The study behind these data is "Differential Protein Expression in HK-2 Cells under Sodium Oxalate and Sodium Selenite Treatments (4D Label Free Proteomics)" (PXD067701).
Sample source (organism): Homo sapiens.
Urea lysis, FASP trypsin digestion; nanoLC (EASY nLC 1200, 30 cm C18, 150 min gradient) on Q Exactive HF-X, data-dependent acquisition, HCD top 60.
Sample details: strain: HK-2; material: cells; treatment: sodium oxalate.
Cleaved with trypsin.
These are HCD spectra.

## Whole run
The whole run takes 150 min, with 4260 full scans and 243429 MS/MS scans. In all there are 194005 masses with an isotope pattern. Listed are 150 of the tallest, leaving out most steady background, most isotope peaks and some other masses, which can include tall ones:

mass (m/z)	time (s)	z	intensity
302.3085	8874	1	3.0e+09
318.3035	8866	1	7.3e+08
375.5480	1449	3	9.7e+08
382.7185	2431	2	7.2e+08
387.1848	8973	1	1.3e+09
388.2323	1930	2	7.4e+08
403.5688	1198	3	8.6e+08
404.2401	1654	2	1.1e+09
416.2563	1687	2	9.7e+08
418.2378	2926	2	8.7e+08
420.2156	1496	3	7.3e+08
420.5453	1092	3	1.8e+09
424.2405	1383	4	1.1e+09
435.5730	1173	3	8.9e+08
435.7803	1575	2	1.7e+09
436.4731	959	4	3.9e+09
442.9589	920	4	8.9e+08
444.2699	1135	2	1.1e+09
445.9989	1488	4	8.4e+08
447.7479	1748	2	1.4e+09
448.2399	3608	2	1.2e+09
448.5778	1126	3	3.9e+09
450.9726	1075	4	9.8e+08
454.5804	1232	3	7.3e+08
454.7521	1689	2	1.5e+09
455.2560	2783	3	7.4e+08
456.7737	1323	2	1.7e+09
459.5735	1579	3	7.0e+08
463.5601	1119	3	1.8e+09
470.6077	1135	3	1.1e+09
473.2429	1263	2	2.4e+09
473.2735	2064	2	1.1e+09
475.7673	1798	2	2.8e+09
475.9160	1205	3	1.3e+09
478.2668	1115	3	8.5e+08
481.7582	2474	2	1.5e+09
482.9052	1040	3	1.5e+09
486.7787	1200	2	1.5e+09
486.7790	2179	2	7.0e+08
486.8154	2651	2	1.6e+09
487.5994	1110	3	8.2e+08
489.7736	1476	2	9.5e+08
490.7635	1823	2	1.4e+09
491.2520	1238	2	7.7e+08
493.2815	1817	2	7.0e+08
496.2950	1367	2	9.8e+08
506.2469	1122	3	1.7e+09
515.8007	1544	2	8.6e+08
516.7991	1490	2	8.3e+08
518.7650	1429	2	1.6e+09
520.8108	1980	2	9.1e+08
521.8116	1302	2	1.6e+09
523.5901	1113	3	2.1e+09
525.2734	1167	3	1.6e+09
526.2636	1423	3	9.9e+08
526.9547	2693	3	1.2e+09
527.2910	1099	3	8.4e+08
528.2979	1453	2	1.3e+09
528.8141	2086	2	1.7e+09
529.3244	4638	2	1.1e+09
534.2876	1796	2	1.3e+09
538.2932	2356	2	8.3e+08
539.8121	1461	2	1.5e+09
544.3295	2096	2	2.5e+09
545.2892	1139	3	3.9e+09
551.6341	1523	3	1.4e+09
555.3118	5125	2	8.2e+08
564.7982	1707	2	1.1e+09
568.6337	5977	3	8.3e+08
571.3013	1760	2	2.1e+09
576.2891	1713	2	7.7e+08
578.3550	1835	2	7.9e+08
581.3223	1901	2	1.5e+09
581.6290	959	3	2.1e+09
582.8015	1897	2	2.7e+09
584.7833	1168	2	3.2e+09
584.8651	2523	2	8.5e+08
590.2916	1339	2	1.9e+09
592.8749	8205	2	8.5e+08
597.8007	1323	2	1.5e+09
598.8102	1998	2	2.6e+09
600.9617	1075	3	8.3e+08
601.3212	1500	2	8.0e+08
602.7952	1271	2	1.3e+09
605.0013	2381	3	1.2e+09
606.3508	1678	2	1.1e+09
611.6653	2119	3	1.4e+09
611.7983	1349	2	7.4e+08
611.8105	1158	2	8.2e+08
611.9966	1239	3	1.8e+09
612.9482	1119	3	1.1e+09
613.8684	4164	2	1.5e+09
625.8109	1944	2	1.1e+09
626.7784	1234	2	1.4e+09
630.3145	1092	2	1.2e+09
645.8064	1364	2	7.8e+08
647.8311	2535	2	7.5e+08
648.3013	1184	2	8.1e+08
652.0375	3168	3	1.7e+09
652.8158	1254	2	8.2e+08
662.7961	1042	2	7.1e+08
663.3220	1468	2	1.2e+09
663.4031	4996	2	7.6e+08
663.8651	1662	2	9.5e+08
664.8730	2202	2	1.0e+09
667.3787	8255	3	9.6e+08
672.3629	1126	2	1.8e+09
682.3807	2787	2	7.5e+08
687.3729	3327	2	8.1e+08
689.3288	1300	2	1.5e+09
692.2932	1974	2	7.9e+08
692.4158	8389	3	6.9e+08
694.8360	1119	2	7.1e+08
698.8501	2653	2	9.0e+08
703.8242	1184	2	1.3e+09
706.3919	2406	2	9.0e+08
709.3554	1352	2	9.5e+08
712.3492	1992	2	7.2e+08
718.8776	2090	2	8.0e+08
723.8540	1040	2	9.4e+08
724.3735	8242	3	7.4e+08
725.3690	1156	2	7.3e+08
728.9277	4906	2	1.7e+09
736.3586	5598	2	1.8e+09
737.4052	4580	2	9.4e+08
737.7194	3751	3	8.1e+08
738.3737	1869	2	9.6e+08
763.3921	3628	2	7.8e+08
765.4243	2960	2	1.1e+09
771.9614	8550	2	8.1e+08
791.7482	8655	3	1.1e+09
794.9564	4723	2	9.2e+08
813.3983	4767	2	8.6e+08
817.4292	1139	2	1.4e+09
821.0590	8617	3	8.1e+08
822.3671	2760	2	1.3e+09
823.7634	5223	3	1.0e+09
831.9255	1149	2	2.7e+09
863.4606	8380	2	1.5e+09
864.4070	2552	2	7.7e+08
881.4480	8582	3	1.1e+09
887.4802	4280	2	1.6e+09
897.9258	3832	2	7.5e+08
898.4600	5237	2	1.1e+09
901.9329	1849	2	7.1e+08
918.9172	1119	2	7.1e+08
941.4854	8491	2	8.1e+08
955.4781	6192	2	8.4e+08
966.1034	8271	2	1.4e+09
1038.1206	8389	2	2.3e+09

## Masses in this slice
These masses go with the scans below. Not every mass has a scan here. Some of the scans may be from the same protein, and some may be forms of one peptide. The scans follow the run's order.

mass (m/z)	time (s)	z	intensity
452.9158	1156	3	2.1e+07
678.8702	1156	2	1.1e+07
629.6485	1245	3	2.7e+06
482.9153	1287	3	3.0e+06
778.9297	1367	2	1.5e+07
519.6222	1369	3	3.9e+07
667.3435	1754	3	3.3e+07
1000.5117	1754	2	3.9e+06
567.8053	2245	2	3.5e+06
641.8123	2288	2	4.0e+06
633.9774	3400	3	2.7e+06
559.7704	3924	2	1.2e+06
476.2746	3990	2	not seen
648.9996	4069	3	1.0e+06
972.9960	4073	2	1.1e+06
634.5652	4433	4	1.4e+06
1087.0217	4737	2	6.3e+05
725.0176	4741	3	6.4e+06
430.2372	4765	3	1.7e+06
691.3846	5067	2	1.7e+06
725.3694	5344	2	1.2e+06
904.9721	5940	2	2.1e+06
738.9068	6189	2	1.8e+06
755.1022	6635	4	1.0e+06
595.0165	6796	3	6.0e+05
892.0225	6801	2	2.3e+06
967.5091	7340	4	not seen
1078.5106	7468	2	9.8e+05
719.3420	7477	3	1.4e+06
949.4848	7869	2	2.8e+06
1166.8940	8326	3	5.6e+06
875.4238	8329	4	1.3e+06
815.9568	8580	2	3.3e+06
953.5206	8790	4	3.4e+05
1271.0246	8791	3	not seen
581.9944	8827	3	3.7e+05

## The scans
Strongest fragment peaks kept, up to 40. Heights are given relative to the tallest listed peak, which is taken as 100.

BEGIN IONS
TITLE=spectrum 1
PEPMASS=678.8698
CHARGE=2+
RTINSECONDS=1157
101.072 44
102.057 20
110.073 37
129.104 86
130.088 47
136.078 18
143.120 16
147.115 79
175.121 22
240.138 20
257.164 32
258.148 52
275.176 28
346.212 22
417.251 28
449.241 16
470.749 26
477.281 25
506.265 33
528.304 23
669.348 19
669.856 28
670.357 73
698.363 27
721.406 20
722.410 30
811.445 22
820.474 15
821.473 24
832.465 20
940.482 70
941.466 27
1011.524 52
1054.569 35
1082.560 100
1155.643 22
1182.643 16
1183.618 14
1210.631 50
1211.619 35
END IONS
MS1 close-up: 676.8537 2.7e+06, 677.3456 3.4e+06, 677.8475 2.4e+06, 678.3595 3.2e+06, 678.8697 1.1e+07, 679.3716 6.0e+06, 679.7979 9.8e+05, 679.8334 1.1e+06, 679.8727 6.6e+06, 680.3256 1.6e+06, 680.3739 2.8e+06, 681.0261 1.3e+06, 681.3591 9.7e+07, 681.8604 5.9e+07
Explained peaks: 1082.560: b10+, 129.104: y1-H2O+, 147.115: y1+, 670.357: p-NH3++, 940.482: b8+, 258.148: y2-NH3+, 1011.524: b9+, 1210.631: b11+, 130.088: y1-NH3+, 101.072: Imm-Q, 1054.569: a10+, 506.265: b9++, 257.164: y2-H2O+, 275.176: y2+, 417.251: y4+, 669.856: p-H2O++, 698.363: b6+, 470.749: b8++, 346.212: y3+, 811.445: b7+, 102.057: Imm-E
What it could be: {"SPDRLELEAAQK": "very likely, 90%"}
Source protein: Importin subunit beta-1 (KPNB1, Q14974)

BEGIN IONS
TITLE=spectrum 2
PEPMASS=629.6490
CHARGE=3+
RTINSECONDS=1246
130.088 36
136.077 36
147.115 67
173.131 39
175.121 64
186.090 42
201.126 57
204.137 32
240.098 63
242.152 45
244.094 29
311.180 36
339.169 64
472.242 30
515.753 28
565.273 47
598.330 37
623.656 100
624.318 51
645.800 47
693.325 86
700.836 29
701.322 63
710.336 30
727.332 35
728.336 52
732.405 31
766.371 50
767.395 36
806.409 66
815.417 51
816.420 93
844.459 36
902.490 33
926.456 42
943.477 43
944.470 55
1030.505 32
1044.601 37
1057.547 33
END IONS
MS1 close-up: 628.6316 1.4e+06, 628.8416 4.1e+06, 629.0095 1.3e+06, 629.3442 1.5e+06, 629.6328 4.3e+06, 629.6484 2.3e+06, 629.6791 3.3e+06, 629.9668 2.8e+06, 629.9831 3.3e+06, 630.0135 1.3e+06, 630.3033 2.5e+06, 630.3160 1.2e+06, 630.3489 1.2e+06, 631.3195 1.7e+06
Explained peaks: 693.325: y6+, 806.409: y7+, 175.121: y1+, 339.169: b3-NH3+, 240.098: b2-NH3+, 701.322: y12-NH3++, 944.470: b8+, 766.371: y13++, 645.800: y11++, 943.477: y8+, 926.456: b8-H2O+, 1030.505: y9+, 472.242: y8++, 515.753: y9++
What it could be: {"QQVLQMESHIQSTSDR": "very likely, 90%"}
Source protein: Importin subunit beta-1 (KPNB1, Q14974)

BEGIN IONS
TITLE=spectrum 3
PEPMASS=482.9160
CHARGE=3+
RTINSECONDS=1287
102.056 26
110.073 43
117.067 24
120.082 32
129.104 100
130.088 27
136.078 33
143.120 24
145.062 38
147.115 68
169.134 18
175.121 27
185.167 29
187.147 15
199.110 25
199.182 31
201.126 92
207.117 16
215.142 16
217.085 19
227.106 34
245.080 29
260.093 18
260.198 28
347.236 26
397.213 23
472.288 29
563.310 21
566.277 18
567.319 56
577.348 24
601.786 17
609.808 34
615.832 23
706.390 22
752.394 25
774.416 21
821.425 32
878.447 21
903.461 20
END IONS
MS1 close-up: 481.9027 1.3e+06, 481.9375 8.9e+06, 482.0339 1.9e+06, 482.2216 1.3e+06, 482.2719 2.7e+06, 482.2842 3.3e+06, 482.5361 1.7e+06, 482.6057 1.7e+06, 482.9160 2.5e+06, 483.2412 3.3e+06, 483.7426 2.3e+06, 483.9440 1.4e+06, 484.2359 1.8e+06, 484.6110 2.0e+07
Explained peaks: 201.126: a2+, 609.808: y11++, 175.121: y1+, 102.056: Imm-E, 774.416: y7+, 903.461: y8+
What it could be: {"DISDIEGEKDGIR": "very likely, 90%"}
Source protein: Hexokinase-2 (HK2, P52789)

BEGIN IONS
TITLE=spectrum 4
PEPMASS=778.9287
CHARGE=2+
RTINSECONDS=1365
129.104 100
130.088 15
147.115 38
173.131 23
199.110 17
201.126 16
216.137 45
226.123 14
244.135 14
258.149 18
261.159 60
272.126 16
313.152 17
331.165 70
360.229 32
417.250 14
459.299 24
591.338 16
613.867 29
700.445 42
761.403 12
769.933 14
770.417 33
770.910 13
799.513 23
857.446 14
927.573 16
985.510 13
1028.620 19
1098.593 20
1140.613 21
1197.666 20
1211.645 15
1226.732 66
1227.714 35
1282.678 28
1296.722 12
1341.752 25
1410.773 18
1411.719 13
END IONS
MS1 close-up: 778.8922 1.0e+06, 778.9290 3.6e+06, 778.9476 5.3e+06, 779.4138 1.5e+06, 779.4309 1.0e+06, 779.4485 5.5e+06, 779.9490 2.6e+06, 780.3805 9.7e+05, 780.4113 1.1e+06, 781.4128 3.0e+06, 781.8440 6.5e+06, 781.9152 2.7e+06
Relative to scan 1, the neutral mass is about 200.12 Da heavier. Recurring here: that scan's y1+ and y4+. Moved by the same mass: that scan's b8+ to 1140.613 (b10+ here), b9+ to 1211.645 (b11+ here), b10+ to 1282.678 (b12+ here).
Explained peaks: 129.104: y1-H2O+, 147.115: y1+, 770.417: p-NH3++, 1282.678: b12+, 173.131: a2+, 1140.613: b10+, 258.149: y2-NH3+, 201.126: b2+, 130.088: y1-NH3+, 1211.645: b11+, 417.250: y4+
What it could be: {"TVSPDRLELEAAQK": "very likely, 90%"}
Source protein: Importin subunit beta-1 (KPNB1, Q14974)

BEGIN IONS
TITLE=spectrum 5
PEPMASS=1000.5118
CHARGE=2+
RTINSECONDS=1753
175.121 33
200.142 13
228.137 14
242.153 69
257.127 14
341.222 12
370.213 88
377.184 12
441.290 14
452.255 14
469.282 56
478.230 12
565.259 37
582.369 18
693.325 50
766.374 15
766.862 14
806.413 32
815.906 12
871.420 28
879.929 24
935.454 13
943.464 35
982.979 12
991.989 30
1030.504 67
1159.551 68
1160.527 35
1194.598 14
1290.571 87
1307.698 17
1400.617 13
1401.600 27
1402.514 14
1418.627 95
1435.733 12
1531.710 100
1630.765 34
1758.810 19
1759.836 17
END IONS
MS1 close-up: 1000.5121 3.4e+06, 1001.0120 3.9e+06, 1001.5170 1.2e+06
Compared with scan 2, the neutral mass is about 113.08 Da heavier. Shared peaks include that scan's y1+, y6+, y7+, y8+, y9+ and y13++.
Explained peaks: 1531.710: y13+, 1418.627: y12+, 370.213: b3+, 1290.571: y11+, 242.153: b2+, 1159.551: y10+, 1030.504: y9+, 469.282: b4+, 693.325: y6+, 565.259: y5+, 943.464: y8+, 1630.765: y14+, 175.121: y1+, 806.413: y7+, 991.989: p-NH3++, 871.420: y15-NH3++, 1401.600: y12-NH3+, 879.929: y15++, 582.369: b5+, 1307.698: b11+, 766.374: y13++, 228.137: internal QV, 1194.598: b10+, 452.255: b4-NH3+, 257.127: internal QQ, 441.290: a4+, 1400.617: y12-H2O+, 935.454: y16-NH3++, 200.142: internal QV-CO, 341.222: internal QVL, 1435.733: b12+, 815.906: y14++, 478.230: y4+, 377.184: y3+
What it could be: {"LQQVLQMESHIQSTSDR": "near certain, 99%"}
Source protein: Importin subunit beta-1 (KPNB1, Q14974)

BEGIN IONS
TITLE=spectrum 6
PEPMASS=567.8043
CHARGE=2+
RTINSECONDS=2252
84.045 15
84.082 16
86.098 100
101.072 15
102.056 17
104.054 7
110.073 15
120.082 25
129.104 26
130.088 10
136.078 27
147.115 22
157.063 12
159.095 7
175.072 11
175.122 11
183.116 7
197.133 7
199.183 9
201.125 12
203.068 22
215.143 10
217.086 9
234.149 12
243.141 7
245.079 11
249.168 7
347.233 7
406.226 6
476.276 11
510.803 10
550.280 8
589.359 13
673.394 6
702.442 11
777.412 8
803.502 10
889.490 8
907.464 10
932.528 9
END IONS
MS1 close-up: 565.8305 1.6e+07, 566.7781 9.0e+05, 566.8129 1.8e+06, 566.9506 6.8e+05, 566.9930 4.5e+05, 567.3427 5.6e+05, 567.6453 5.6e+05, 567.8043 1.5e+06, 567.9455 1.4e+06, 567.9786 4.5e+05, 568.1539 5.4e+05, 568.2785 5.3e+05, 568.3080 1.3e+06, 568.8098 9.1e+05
Explained peaks: 86.098: Imm-L/I, 129.104: y1-H2O+, 147.115: y1+, 203.068: b2+, 102.056: Imm-E, 84.082: Imm-K-NH3, 84.045: Imm-E-H2O, 589.359: y5+, 234.149: y2+, 201.125: internal IS, 175.072: a2+, 702.442: y6+, 476.276: y4+, 245.079: internal DE, 803.502: y7+, 130.088: y1-NH3+, 215.143: internal TL, 217.086: internal DE-CO, 932.528: y8+, 347.233: y3+, 183.116: internal IS-H2O
What it could be: {"SDETLLEISK": "near certain, 99%"}
Source protein: Hexokinase-2 (HK2, P52789)

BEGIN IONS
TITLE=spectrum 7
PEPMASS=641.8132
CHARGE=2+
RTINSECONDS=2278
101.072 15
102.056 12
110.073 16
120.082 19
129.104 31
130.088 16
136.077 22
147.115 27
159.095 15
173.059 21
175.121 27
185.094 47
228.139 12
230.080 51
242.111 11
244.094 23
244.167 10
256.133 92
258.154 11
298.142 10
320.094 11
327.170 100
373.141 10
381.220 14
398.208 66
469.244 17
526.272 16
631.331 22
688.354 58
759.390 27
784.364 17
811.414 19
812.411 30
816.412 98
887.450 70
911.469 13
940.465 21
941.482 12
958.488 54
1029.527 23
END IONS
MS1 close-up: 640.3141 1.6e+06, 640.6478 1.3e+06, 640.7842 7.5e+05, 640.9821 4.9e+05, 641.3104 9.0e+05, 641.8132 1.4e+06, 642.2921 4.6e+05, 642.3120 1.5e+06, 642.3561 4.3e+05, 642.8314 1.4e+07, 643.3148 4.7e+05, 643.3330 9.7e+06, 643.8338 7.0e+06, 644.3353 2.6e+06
Explained peaks: 230.080: b2+, 129.104: y1-H2O+, 147.115: y1+, 136.077: Imm-Y, 811.414: y6+, 130.088: y1-NH3+, 101.072: Imm-Q, 102.056: Imm-E
What it could be: {"DNLEMEYLQK": "toss-up, 40%"}
Source protein: Nuclear pore complex protein Nup133 (NUP133, Q8WUM0), if the peptide is right

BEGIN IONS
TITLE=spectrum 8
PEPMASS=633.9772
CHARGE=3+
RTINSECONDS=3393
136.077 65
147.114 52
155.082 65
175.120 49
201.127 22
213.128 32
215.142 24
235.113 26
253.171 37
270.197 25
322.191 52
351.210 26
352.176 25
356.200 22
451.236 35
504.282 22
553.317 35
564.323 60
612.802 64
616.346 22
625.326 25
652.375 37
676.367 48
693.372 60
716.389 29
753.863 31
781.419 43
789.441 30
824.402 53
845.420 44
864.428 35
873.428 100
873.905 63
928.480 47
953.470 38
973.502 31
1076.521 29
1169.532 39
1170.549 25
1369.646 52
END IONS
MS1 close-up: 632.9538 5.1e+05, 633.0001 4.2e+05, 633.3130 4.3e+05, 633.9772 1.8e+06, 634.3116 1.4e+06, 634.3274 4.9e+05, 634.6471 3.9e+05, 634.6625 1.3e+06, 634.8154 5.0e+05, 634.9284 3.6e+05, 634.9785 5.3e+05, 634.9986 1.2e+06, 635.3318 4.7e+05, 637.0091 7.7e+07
Explained peaks: 873.428: y15++, 155.082: b2+, 693.372: y5+, 564.323: y4+, 824.402: y6+, 1369.646: y11+, 322.191: y2+, 175.120: y1+, 1169.532: y9+, 953.470: y7+, 451.236: y3+, 864.428: y15-H2O++, 753.863: y12++, 1076.521: b11+
What it could be: {"GPPAAHSLSEEMELEFR": "near certain, 99%"}
Source protein: Prolyl 3-hydroxylase 1 (P3H1, Q32P28)

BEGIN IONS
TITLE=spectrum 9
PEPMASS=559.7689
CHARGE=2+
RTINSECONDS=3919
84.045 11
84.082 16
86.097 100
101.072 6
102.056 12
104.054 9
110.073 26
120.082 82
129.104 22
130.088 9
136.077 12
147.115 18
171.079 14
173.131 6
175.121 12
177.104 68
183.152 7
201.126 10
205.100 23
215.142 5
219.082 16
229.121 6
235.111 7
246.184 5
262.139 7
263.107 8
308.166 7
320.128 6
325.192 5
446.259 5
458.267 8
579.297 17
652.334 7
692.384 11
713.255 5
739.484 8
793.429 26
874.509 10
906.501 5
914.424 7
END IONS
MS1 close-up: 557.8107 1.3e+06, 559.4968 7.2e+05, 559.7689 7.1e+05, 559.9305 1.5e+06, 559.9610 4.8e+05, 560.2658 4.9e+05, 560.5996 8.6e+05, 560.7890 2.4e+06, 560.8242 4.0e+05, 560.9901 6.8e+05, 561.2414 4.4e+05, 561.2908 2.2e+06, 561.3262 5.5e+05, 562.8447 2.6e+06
Explained peaks: 120.082: Imm-F, 177.104: a2+, 205.100: b2+, 129.104: y1-H2O+, 147.115: y1+, 84.082: Imm-K-NH3, 102.056: Imm-E, 84.045: Imm-E-H2O, 201.126: y2-NH3+, 130.088: y1-NH3+, 914.424: y8+, 652.334: y6+, 320.128: b3+
What it could be: {"GFDFFEASAK": "likely, 65%"}
Source protein: Ras-related protein Rab-3B (RAB3B, P20337), if the peptide is right

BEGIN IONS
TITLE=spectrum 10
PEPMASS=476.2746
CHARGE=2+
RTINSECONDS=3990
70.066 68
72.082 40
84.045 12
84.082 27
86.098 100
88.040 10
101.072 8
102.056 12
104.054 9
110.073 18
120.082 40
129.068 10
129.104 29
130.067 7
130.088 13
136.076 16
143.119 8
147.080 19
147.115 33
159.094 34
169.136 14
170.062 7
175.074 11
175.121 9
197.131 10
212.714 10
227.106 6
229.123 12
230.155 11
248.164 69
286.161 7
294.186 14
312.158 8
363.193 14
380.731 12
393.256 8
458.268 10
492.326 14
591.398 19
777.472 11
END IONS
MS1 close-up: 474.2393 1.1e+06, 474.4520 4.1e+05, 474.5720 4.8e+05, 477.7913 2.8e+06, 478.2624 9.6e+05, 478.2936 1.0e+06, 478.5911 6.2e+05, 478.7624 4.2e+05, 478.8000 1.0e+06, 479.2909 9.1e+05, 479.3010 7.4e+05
Explained peaks: 72.082: Imm-V, 120.082: Imm-F, 159.094: Imm-W, 147.115: y1+, 129.104: y1-H2O+, 84.082: Imm-K-NH3, 147.080: a2+, 591.398: y5+, 294.186: y2+, 492.326: y4+, 130.088: y1-NH3+, 380.731: y6-NH3++, 777.472: y6+, 175.074: b2+, 393.256: y3+
What it could be: {"SSWVVVFK": "near certain, 99%"}
Source protein: Phosphatidylinositol-binding clathrin assembly protein (PICALM, Q13492) (or a close relative)

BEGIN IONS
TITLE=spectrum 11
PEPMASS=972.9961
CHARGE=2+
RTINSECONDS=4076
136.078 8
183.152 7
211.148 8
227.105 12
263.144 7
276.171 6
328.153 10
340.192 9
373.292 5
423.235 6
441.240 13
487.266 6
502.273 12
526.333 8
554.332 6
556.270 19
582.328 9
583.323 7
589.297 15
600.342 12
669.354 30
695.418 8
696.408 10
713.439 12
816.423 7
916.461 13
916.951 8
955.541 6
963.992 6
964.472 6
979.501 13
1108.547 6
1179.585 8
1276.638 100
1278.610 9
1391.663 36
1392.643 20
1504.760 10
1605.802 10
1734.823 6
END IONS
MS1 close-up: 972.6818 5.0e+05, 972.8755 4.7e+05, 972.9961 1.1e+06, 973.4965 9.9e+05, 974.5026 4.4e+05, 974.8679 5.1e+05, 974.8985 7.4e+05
Explained peaks: 1276.638: y11+, 1391.663: y12+, 669.354: b6+, 556.270: internal PETLD, 589.297: y5+, 979.501: y8+, 916.461: y16++, 441.240: b4+, 502.273: y4+, 227.105: internal PE, 1504.760: y13+, 328.153: internal PET, 1605.802: y14+, 340.192: b3+, 526.333: a5+, 1179.585: y10+, 211.148: b2+, 136.078: Imm-Y, 816.423: y7+, 183.152: a2+, 423.235: b4-H2O+, 554.332: b5+, 276.171: y2+, 964.472: p-NH3++, 963.992: p-H2O++, 1108.547: y9+, 1734.823: y15+
What it could be: {"LPETLDPAEYNISPETR": "near certain, 99%"}
Source protein: NADH dehydrogenase [ubiquinone] 1 beta subcomplex subunit 4 (NDUFB4, O95168)

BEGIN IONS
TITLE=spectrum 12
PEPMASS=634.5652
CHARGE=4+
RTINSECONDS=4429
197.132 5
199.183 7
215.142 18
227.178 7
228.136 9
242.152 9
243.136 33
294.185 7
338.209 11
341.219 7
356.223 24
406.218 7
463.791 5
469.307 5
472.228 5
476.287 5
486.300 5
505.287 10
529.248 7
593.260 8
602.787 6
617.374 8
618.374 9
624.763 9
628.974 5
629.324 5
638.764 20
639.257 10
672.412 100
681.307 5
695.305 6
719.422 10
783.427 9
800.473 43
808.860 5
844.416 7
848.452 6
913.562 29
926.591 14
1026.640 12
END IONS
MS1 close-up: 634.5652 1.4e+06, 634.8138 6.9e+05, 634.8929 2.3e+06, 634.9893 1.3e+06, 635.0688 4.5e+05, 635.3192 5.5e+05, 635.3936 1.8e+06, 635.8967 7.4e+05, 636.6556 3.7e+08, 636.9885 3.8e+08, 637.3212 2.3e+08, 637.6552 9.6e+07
Explained peaks: 638.764: b11++, 719.422: y6+, 505.287: y4+, 618.374: y5+, 406.218: y3+, 695.305: b12++
What it could be: {"DDSHPVHVDNC(+57.02)ILNAETLVC(+57.02)VK": "very likely, 90%"}
Source protein: Prolyl 3-hydroxylase 1 (P3H1, Q32P28)

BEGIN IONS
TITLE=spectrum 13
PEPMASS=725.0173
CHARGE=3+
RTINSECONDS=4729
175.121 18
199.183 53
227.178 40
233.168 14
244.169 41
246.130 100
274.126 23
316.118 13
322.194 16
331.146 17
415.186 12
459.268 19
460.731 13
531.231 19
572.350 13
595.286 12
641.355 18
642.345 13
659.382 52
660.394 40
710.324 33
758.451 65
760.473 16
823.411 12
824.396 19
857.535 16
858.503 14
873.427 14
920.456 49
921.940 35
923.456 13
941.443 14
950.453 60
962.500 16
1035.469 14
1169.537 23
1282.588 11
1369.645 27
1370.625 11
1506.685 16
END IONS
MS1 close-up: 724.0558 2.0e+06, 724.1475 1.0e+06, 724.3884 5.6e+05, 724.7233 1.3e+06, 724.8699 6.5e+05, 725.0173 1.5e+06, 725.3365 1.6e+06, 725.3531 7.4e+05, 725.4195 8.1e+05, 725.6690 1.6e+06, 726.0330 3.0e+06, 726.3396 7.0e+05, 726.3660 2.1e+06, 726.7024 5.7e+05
Relative to scan 8, the neutral mass is about 273.12 Da heavier. Recurring here: scan 8's y1+, y2+, y6+, y9+, y11+ and y15++.
Explained peaks: 246.130: a2+, 950.453: y17++, 921.940: y16++, 1369.645: y11+, 274.126: b2+, 1169.537: y9+, 824.396: y6+, 175.121: y1+, 331.146: b3+, 1506.685: y12+, 322.194: y2+, 941.443: y17-H2O++, 873.427: y15++, 1282.588: y10+
What it could be: {"C(+57.02)LGPPAAHSLSEEMELEFR": "near certain, 99%"}
Source protein: Prolyl 3-hydroxylase 1 (P3H1, Q32P28)

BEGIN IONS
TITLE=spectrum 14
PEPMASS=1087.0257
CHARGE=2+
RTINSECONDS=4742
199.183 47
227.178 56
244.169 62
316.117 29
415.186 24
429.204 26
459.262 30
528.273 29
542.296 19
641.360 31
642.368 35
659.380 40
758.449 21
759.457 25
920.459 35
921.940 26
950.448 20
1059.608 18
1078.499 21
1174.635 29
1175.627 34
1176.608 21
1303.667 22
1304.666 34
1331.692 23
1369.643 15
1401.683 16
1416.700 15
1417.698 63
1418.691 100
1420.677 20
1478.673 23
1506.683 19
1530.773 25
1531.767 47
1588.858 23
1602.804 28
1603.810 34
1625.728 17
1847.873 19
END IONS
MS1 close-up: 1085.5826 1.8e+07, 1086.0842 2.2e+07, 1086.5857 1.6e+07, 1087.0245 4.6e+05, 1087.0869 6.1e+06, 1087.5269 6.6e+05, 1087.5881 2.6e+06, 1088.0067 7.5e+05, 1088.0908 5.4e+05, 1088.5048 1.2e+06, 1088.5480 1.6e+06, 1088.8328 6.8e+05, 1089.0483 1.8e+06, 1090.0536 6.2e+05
The same neutral mass as scan 13, in a different charge state and at about the same time. Shared peaks include that scan's y11+, y12+, y16++ and y17++.
Explained peaks: 921.940: y16++, 1078.499: p-NH3++, 950.448: y17++, 1506.683: y12+, 1369.643: y11+
What it could be: {"C(+57.02)LGPPAAHSLSEEMELEFR": "toss-up, 60%"}
Source protein: Prolyl 3-hydroxylase 1 (P3H1, Q32P28), if the peptide is right

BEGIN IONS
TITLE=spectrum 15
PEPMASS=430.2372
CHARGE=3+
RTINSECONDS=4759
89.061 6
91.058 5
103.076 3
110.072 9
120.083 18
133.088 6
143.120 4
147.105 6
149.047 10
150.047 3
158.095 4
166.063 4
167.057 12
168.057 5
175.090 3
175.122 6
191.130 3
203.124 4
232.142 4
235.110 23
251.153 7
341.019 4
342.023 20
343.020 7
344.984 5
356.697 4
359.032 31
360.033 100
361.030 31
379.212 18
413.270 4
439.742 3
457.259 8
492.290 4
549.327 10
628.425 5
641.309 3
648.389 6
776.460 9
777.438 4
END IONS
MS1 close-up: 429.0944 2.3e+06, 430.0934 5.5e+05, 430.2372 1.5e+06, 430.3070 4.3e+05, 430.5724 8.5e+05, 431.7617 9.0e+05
Explained peaks: 235.110: a2+, 379.212: y3+, 120.083: Imm-F, 110.072: Imm-H, 457.259: y8++, 175.122: y1+, 648.389: y6+, 232.142: y2+, 158.095: y1-NH3+, 641.309: b5+
What it could be: {"DFIHQVGLFGR": "very likely, 95%"}
Source protein: Nuclear pore complex protein Nup133 (NUP133, Q8WUM0)

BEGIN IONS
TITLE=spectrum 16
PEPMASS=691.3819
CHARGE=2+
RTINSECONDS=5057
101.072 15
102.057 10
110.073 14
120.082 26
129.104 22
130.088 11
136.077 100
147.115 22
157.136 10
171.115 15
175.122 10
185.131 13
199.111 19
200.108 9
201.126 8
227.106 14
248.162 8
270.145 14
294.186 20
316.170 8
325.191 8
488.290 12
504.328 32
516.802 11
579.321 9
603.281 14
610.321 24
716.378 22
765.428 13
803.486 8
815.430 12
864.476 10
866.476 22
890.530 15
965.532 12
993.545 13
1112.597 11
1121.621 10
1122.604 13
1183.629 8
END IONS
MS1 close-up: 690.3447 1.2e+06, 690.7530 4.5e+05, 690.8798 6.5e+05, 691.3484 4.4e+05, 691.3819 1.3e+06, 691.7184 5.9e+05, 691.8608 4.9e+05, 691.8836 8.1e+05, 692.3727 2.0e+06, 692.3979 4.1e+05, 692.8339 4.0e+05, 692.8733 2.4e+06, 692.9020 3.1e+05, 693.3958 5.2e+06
Explained peaks: 120.082: Imm-F, 147.115: y1+, 129.104: y1-H2O+, 866.476: y8+, 294.186: y2+, 199.111: b2+, 171.115: a2+, 270.145: b3+, 965.532: y9+, 130.088: y1-NH3+, 1112.597: y10+, 579.321: y5+, 316.170: internal PAF, 1183.629: y11+
What it could be: {"TPAFVSTVGIDFK": "near certain, 99%"}
Source protein: Ras-related protein Rab-3B (RAB3B, P20337) (or a close relative)

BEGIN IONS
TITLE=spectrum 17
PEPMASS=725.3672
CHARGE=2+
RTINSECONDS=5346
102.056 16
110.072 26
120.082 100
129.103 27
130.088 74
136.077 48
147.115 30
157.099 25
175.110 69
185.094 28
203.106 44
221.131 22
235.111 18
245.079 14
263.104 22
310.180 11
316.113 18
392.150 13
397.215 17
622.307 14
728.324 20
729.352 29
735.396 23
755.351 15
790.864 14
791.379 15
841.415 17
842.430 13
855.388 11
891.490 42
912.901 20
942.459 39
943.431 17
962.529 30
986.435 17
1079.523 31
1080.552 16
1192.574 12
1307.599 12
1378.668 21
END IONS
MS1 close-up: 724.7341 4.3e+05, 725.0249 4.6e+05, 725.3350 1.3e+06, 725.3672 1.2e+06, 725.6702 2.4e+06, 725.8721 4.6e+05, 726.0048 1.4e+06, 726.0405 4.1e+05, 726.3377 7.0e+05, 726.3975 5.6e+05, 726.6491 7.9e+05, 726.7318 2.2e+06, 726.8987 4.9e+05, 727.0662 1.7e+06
Explained peaks: 120.082: Imm-F, 203.106: a2+, 891.490: y7+, 942.459: b9+, 962.529: y8+, 735.396: y5+, 102.056: a1+, 622.307: y4+
What it could be: {"ETEQAGVLNWFR": "toss-up, 55%"}
Source protein: Molybdate-anion transporter (MFSD5, Q6N075), if the peptide is right

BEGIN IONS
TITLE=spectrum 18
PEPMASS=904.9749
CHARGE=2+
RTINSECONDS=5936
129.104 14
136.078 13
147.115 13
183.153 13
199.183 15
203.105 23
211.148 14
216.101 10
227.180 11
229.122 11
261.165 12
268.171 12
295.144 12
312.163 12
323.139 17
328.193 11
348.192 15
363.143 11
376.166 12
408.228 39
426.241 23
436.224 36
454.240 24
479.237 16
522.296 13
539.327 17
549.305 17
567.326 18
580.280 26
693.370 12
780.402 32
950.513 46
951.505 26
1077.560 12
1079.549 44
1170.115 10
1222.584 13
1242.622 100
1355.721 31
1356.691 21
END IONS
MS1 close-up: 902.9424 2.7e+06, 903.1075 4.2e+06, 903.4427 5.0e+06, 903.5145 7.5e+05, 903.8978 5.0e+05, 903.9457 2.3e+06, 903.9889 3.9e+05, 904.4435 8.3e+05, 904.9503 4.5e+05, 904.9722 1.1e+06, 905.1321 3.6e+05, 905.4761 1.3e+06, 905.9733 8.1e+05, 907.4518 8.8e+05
Explained peaks: 1242.622: y11+, 950.513: y9+, 1079.549: y10+, 436.224: b5-H2O+, 780.402: y7+, 580.280: y5+, 454.240: b5+, 426.241: a5+, 567.326: b6+, 323.139: b4-H2O+, 539.327: a6+, 479.237: y4+, 199.183: internal LL-CO, 348.192: y3+, 211.148: internal PL, 129.104: y1-H2O+, 136.078: Imm-Y, 183.153: internal PL-CO, 147.115: y1+, 268.171: internal GPL, 693.370: y6+, 227.180: internal LL, 216.101: a3+
What it could be: {"EGGPLLYEGISLTMNSK": "near certain, 99%"}
Source protein: Prolyl 3-hydroxylase 1 (P3H1, Q32P28)

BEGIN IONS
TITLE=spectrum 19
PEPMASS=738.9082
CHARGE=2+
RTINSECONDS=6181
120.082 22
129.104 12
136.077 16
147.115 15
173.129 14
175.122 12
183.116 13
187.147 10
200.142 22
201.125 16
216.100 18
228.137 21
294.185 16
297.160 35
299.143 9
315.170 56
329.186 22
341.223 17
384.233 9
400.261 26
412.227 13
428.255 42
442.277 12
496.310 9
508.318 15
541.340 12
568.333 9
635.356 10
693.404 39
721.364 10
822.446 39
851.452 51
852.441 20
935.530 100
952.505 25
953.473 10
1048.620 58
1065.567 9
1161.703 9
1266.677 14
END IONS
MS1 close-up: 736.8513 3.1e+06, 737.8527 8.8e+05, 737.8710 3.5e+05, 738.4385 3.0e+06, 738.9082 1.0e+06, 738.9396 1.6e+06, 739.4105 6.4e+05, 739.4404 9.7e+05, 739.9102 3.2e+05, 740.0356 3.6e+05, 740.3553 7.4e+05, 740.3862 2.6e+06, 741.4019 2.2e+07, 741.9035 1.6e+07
Explained peaks: 851.452: y7+, 952.505: y8+, 120.082: Imm-F, 1266.677: y11+, 412.227: b4+, 175.122: y1+, 384.233: a4+, 568.333: y4+
What it could be: {"IPSNLTPADVFFR": "very likely, 85%"}
Source protein: Nuclear pore complex protein Nup133 (NUP133, Q8WUM0)

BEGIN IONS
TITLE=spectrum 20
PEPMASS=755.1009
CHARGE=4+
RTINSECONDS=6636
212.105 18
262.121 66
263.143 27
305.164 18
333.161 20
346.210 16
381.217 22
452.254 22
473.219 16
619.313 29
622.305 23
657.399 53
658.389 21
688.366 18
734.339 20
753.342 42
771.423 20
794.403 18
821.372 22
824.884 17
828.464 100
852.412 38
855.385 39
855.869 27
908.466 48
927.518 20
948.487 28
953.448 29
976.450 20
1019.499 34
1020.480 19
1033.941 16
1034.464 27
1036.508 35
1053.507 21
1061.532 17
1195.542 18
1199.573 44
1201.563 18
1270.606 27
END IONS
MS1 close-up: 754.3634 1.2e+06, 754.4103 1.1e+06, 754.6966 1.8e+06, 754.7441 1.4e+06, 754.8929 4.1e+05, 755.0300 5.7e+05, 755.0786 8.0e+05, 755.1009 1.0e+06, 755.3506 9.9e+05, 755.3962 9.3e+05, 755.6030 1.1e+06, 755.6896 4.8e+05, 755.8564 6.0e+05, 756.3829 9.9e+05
Explained peaks: 753.342: b7+, 852.412: b8+, 619.313: y5+, 622.305: b6+, 821.372: y7+, 734.339: y6+, 976.450: y17++, 1195.542: b11+, 212.105: b4++
What it could be: {"DLGHAQMVVDELFSSHSDLDSDSELDR": "very likely, 90%"}
Source protein: Nuclear pore complex protein Nup133 (NUP133, Q8WUM0)

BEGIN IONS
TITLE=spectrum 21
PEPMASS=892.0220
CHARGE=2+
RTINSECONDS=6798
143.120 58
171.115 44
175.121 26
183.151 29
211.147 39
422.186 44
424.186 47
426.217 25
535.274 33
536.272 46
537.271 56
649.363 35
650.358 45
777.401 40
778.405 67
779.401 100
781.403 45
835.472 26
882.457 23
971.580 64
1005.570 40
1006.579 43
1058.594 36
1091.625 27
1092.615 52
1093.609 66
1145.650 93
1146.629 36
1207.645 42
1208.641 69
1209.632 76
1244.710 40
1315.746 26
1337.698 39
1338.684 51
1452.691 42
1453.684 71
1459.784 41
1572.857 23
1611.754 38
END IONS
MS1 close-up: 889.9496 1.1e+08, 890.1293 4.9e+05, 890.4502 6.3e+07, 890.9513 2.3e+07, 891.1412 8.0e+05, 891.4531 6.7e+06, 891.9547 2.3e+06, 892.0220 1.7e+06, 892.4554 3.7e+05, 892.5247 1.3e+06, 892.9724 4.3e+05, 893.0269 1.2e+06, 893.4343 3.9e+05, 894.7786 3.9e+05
Explained peaks: 1145.650: y11+, 971.580: y9+, 1459.784: y15+, 1244.710: y12+, 211.147: b2+, 1058.594: y10+, 649.363: y13-H2O++, 183.151: a2+, 835.472: y17++, 175.121: y1+, 1315.746: y13+, 1572.857: y16+
What it could be: {"LPLGSAVSSPVLFSPVGR": "near certain, 99%"}
Source protein: Nuclear pore complex protein Nup133 (NUP133, Q8WUM0)

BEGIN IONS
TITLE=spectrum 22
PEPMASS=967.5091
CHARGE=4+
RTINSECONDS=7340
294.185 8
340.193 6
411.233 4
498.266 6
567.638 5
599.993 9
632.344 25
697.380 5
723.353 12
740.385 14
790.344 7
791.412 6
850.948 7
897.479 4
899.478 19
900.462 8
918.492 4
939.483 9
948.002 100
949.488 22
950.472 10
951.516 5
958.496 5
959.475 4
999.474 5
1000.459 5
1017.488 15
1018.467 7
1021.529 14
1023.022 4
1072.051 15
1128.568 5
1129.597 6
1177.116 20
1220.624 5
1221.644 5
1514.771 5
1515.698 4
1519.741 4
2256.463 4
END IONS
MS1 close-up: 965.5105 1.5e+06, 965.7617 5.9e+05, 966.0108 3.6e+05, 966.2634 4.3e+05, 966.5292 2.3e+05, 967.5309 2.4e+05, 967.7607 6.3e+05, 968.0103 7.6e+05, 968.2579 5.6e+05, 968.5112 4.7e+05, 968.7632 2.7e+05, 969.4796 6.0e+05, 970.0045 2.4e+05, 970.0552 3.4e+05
Explained peaks: 948.002: y18++, 632.344: y18+++, 1177.116: y22++, 899.478: y17++, 1072.051: y20++, 1021.529: y19++, 599.993: y17+++, 939.483: y18-NH3++, 790.344: b8+, 850.948: y16++, 567.638: y16+++, 1220.624: y23++, 999.474: b10-H2O+, 1000.459: b10-NH3+, 918.492: y26+++
What it could be: {"GSMEASQVQVPLEASPITFPPPC(+57.02)APERPPISPVPGAR": "very likely, 90%"}
Source protein: Isoform PML-2 of Protein PML (PML, P29590-8) (or a close relative)

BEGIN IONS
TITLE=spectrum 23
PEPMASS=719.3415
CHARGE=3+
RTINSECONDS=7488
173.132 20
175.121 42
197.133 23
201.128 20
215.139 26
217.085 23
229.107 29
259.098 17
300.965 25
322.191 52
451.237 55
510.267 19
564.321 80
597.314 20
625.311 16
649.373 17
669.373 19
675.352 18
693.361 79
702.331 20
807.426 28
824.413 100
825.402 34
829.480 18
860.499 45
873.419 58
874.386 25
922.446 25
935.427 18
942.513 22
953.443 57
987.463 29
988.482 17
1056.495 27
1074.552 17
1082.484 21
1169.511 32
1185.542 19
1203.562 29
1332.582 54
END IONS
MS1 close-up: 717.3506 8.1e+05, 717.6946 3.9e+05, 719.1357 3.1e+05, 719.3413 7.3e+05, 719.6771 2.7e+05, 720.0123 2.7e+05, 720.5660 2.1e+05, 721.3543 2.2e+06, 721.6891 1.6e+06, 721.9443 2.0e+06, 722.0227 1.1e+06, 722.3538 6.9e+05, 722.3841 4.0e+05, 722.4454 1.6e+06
Compared with scan 13, this peptide measures about 17.03 Da lighter. Shared peaks include scan 13's y1+, y2+, y6+, y9+ and y15++.
Explained peaks: 824.413: y6+, 564.321: y4+, 693.361: y5+, 873.419: y15++, 953.443: y7+, 451.237: y3+, 1332.582: b13+, 322.191: y2+, 175.121: y1+, 1169.511: y9+, 1203.562: b12+, 987.463: b10+, 1056.495: b11-H2O+, 874.386: b9+, 217.085: internal SE, 1082.484: y8+, 1185.542: b12-H2O+, 935.427: y7-H2O+, 675.352: y5-H2O+
What it could be: {"C(+39.99)LGPPAAHSLSEEMELEFR": "likely, 70%"}
Source protein: Prolyl 3-hydroxylase 1 (P3H1, Q32P28), if the peptide is right

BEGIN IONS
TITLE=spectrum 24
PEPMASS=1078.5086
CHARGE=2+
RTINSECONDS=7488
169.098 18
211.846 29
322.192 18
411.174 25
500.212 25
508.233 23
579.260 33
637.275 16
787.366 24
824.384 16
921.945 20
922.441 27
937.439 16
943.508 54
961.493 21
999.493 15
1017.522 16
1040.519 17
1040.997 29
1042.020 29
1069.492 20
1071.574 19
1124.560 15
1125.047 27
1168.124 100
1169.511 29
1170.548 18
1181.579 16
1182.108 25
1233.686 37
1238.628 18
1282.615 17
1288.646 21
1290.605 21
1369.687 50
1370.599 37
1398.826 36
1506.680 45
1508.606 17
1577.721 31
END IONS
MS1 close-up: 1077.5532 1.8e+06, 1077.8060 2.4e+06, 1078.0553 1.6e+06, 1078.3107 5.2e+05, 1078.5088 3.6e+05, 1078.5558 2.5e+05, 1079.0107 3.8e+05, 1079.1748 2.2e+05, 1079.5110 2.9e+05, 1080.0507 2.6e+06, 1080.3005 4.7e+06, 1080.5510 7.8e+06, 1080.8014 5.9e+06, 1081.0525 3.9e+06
Compared with scan 13, this peptide measures about 17.03 Da lighter. Recurring here: scan 13's y2+, y6+, y10+, y12+ and y16++.
Explained peaks: 1506.680: y12+, 579.260: b6+, 1577.721: y13+, 1169.511: y9+, 922.441: y16++ isotope, 411.174: b4+, 787.366: b8+, 1069.492: p-H2O++, 921.945: y16++, 322.192: y2+, 1282.615: y10+, 824.384: y6+
What it could be: {"C(+39.99)LGPPAAHSLSEEMELEFR": "likely, 70%"}
Source protein: Prolyl 3-hydroxylase 1 (P3H1, Q32P28), if the peptide is right

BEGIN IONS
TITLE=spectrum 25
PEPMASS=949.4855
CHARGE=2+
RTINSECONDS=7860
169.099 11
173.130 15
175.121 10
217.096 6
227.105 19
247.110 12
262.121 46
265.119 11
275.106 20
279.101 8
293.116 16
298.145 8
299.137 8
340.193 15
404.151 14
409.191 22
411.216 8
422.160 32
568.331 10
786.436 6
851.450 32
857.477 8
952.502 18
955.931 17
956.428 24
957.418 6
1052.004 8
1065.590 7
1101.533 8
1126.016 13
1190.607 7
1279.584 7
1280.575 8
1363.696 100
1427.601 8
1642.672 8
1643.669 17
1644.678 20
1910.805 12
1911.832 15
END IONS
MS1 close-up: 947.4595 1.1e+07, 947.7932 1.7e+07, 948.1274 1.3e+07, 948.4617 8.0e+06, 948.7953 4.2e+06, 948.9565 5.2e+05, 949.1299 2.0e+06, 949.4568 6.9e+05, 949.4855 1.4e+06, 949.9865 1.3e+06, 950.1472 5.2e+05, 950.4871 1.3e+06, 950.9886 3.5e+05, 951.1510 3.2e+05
Compared with scan 19, this peptide measures about 421.15 Da heavier. Recurring here: scan 19's y1+, y4+, y7+ and y8+.
Explained peaks: 851.450: y7+, 422.160: b3+, 275.106: b2-H2O+, 952.502: y8+, 293.116: b2+, 340.193: internal EIP, 404.151: b3-H2O+, 169.099: internal PA, 265.119: a2+, 568.331: y4+, 175.121: y1+, 299.137: internal PSN, 1065.590: y9+
What it could be: {"EYEIPSNLTPADVFFR": "near certain, 99%"}
Source protein: Nuclear pore complex protein Nup133 (NUP133, Q8WUM0)

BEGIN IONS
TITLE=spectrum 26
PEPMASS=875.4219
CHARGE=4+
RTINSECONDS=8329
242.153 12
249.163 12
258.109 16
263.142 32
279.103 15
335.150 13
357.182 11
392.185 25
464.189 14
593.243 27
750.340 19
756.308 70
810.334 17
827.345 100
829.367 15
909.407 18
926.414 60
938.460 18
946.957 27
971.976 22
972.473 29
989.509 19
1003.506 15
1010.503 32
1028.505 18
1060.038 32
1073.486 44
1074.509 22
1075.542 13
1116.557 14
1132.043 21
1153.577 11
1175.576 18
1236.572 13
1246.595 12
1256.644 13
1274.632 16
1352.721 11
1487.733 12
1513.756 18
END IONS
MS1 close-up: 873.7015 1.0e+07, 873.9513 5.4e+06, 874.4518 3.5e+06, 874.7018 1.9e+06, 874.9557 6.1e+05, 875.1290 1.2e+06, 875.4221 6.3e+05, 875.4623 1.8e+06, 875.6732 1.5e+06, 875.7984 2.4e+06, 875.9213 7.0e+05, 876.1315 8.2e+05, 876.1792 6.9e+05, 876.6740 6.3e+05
Explained peaks: 827.345: y6+, 756.308: y5+, 926.414: y7+, 1073.486: y8+, 593.243: y4+, 946.957: b17++, 1132.043: b20++, 750.340: b6+, 938.460: b17-NH3++, 258.109: internal EQ, 1003.506: b18++, 335.150: y2+, 249.163: a2+, 242.153: internal LQ, 1153.577: y19-H2O++
What it could be: {"LYSEEQPQEAVPHLEAALQEYFVAYEEC(+57.02)R": "very likely, 90%"}
Source protein: Prolyl 3-hydroxylase 1 (P3H1, Q32P28)

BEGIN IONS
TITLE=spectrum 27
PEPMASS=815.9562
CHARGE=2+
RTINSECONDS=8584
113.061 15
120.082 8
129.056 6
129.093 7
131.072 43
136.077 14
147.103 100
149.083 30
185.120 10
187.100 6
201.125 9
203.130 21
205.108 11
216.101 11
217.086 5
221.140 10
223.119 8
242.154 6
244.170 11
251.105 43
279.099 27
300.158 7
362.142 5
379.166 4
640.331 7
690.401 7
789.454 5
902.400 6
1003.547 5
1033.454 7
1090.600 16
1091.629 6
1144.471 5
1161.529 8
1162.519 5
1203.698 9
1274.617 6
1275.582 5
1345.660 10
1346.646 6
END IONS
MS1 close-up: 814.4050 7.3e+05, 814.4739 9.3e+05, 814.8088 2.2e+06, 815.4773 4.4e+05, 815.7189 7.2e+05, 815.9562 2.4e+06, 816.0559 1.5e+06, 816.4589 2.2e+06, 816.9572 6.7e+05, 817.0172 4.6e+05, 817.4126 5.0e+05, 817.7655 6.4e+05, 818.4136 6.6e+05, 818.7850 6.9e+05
Explained peaks: 1090.600: y10+, 1203.698: y11+, 690.401: y6+, 300.158: b3+, 789.454: y7+, 1003.547: y9+
What it could be: {"DALQISDVVMASLLR": "likely, 75%"}
Source protein: Importin subunit beta-1 (KPNB1, Q14974), if the peptide is right

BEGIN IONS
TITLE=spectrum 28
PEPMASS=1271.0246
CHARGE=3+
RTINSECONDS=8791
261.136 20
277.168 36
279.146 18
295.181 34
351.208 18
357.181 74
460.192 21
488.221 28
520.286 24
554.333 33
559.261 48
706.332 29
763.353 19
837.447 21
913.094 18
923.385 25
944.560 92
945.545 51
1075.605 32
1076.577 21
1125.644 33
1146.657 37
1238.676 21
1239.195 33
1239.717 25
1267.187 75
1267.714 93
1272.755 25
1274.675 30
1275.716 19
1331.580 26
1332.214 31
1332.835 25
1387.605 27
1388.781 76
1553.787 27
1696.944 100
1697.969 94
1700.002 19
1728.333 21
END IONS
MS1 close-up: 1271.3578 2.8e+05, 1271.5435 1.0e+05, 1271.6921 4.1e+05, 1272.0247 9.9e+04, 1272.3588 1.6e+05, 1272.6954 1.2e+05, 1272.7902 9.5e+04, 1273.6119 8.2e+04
Explained peaks: 944.560: y8+, 357.181: b4+, 559.261: b6+, 1146.657: y10+, 554.333: internal PSQLK, 1125.644: y20++, 1075.605: y9+, 1274.675: y11+, 706.332: b7+, 488.221: b5+, 923.385: b9+, 520.286: y4+, 763.353: b8+
What it could be: {"DAAVMAFGC(+57.02)ILEGPEPSQLKPLVIQAMPTLIELMK": "very likely, 90%"}
Source protein: Importin subunit beta-1 (KPNB1, Q14974)

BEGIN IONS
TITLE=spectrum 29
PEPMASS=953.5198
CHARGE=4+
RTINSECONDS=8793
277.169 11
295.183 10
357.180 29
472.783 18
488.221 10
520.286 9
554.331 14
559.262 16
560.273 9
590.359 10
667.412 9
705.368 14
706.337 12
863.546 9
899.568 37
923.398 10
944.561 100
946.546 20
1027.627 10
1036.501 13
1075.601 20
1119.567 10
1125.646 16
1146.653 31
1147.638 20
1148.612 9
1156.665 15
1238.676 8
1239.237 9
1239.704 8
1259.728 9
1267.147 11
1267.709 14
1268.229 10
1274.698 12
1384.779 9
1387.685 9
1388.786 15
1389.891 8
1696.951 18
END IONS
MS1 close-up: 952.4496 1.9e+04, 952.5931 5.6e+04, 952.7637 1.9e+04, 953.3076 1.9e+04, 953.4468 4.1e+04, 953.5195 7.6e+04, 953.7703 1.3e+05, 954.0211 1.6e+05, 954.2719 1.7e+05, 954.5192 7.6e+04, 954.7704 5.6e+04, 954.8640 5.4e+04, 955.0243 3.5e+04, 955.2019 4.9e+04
Same neutral mass as scan 28, in a different charge state and at about the same time. Shared peaks include that scan's b6+, b7+, b9+, y4+, y8+, y9+, y10+ and y11+.
Explained peaks: 944.561: y8+, 1146.653: y10+, 357.180: b4+, 1075.601: y9+, 472.783: y8++, 559.262: b6+, 1274.698: y11+, 706.337: b7+, 488.221: b5+, 923.398: b9+, 667.412: internal PTLIEL, 520.286: y4+
What it could be: {"DAAVMAFGC(+57.02)ILEGPEPSQLKPLVIQAMPTLIELMK": "very likely, 90%"}
Source protein: Importin subunit beta-1 (KPNB1, Q14974)

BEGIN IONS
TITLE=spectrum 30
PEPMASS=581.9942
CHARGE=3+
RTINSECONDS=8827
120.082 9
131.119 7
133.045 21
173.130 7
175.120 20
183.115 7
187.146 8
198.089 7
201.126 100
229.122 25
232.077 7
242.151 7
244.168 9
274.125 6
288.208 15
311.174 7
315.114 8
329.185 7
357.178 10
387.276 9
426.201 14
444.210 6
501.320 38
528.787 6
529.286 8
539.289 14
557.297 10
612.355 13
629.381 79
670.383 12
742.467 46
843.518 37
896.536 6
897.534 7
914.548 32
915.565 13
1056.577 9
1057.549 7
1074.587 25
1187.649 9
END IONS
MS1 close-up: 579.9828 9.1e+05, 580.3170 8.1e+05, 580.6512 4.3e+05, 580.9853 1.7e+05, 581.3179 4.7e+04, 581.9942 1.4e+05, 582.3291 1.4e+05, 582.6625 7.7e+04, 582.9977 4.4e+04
Explained peaks: 201.126: a2+, 629.381: y5+, 742.467: y6+, 501.320: y4+, 843.518: y7+, 914.548: y8+, 229.122: b2+, 1074.587: y9+, 133.045: Imm-C(cam), 175.120: y1+, 288.208: y2+, 426.201: b4-H2O+, 539.289: b5-H2O+, 612.355: y5-NH3+, 670.383: b6+, 357.178: b3+, 557.297: b5+, 1056.577: y9-H2O+, 1187.649: y10+, 387.276: y3+, 529.286: y9-NH3++, 242.151: internal LQ, 329.185: a3+, 1057.549: y9-NH3+, 232.077: internal C(+57.02)A, 897.534: y8-NH3+, 274.125: internal LC(+57.02), 528.787: y9-H2O++, 896.536: y8-H2O+, 444.210: b4+
What it could be: {"DLQSLLC(+57.02)ATLQNVLR": "near certain, 99%"}
Source protein: Importin subunit beta-1 (KPNB1, Q14974)

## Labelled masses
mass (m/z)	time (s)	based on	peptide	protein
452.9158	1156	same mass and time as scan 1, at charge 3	SPDRLELEAAQK	KPNB1
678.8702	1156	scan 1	SPDRLELEAAQK	KPNB1
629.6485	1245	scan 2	QQVLQMESHIQSTSDR	KPNB1
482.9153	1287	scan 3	DISDIEGEKDGIR	HK2
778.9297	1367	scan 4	TVSPDRLELEAAQK	KPNB1
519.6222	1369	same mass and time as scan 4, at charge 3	TVSPDRLELEAAQK	KPNB1
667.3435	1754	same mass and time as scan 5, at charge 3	LQQVLQMESHIQSTSDR	KPNB1
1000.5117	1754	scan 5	LQQVLQMESHIQSTSDR	KPNB1
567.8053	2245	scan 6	SDETLLEISK	HK2
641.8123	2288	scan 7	DNLEMEYLQK (only a guess)	NUP133, if the peptide is right
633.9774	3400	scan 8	GPPAAHSLSEEMELEFR	P3H1
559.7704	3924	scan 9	GFDFFEASAK (uncertain)	RAB3B, if the peptide is right
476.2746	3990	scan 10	SSWVVVFK	PICALM (or a close relative)
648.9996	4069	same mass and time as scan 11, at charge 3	LPETLDPAEYNISPETR	NDUFB4
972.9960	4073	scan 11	LPETLDPAEYNISPETR	NDUFB4
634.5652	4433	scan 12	DDSHPVHVDNC(+57.02)ILNAETLVC(+57.02)VK	P3H1
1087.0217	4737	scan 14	C(+57.02)LGPPAAHSLSEEMELEFR (uncertain)	P3H1, if the peptide is right
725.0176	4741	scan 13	C(+57.02)LGPPAAHSLSEEMELEFR	P3H1
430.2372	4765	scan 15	DFIHQVGLFGR	NUP133
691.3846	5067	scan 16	TPAFVSTVGIDFK	RAB3B (or a close relative)
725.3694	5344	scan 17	ETEQAGVLNWFR (uncertain)	MFSD5, if the peptide is right
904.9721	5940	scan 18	EGGPLLYEGISLTMNSK	P3H1
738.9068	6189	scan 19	IPSNLTPADVFFR	NUP133
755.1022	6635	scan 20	DLGHAQMVVDELFSSHSDLDSDSELDR	NUP133
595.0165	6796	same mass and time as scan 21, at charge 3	LPLGSAVSSPVLFSPVGR	NUP133
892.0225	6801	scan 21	LPLGSAVSSPVLFSPVGR	NUP133
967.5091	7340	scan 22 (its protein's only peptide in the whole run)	GSMEASQVQVPLEASPITFPPPC(+57.02)APERPPISPVPGAR	PML (or a close relative) (rests on one peptide)
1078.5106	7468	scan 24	C(+39.99)LGPPAAHSLSEEMELEFR (uncertain)	P3H1, if the peptide is right
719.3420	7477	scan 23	C(+39.99)LGPPAAHSLSEEMELEFR (uncertain)	P3H1, if the peptide is right
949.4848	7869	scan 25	EYEIPSNLTPADVFFR	NUP133
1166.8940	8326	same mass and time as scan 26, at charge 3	LYSEEQPQEAVPHLEAALQEYFVAYEEC(+57.02)R	P3H1
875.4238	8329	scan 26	LYSEEQPQEAVPHLEAALQEYFVAYEEC(+57.02)R	P3H1
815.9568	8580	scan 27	DALQISDVVMASLLR (uncertain)	KPNB1, if the peptide is right
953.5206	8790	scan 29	DAAVMAFGC(+57.02)ILEGPEPSQLKPLVIQAMPTLIELMK	KPNB1
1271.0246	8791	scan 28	DAAVMAFGC(+57.02)ILEGPEPSQLKPLVIQAMPTLIELMK	KPNB1
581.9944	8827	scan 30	DLQSLLC(+57.02)ATLQNVLR	KPNB1

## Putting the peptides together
- Scans 1, 2, 4, 5, 28, 29 and 30: 6 peptides of Importin subunit beta-1 (KPNB1, Q14974). These scans cover residues 10-23, 384-418, 558-574 and 579-593 of its 876 residues. Scan 27 may belong here too.
- Scans 3 and 6: 2 peptides of Hexokinase-2 (HK2, P52789). These scans cover residues 32-41 and 338-350 of its 917 residues.
- Scans 8, 12, 13, 18 and 26: 5 peptides of Prolyl 3-hydroxylase 1 (P3H1, Q32P28). These scans cover residues 123-141, 215-243, 448-464 and 581-602 of its 736 residues. Scans 14, 23 and 24 may belong here too.
- Scans 15, 19, 20, 21 and 25: 5 peptides of Nuclear pore complex protein Nup133 (NUP133, Q8WUM0). These scans cover residues 37-54, 533-559, 613-623 and 676-691 of its 1156 residues. Scan 7 may belong here too.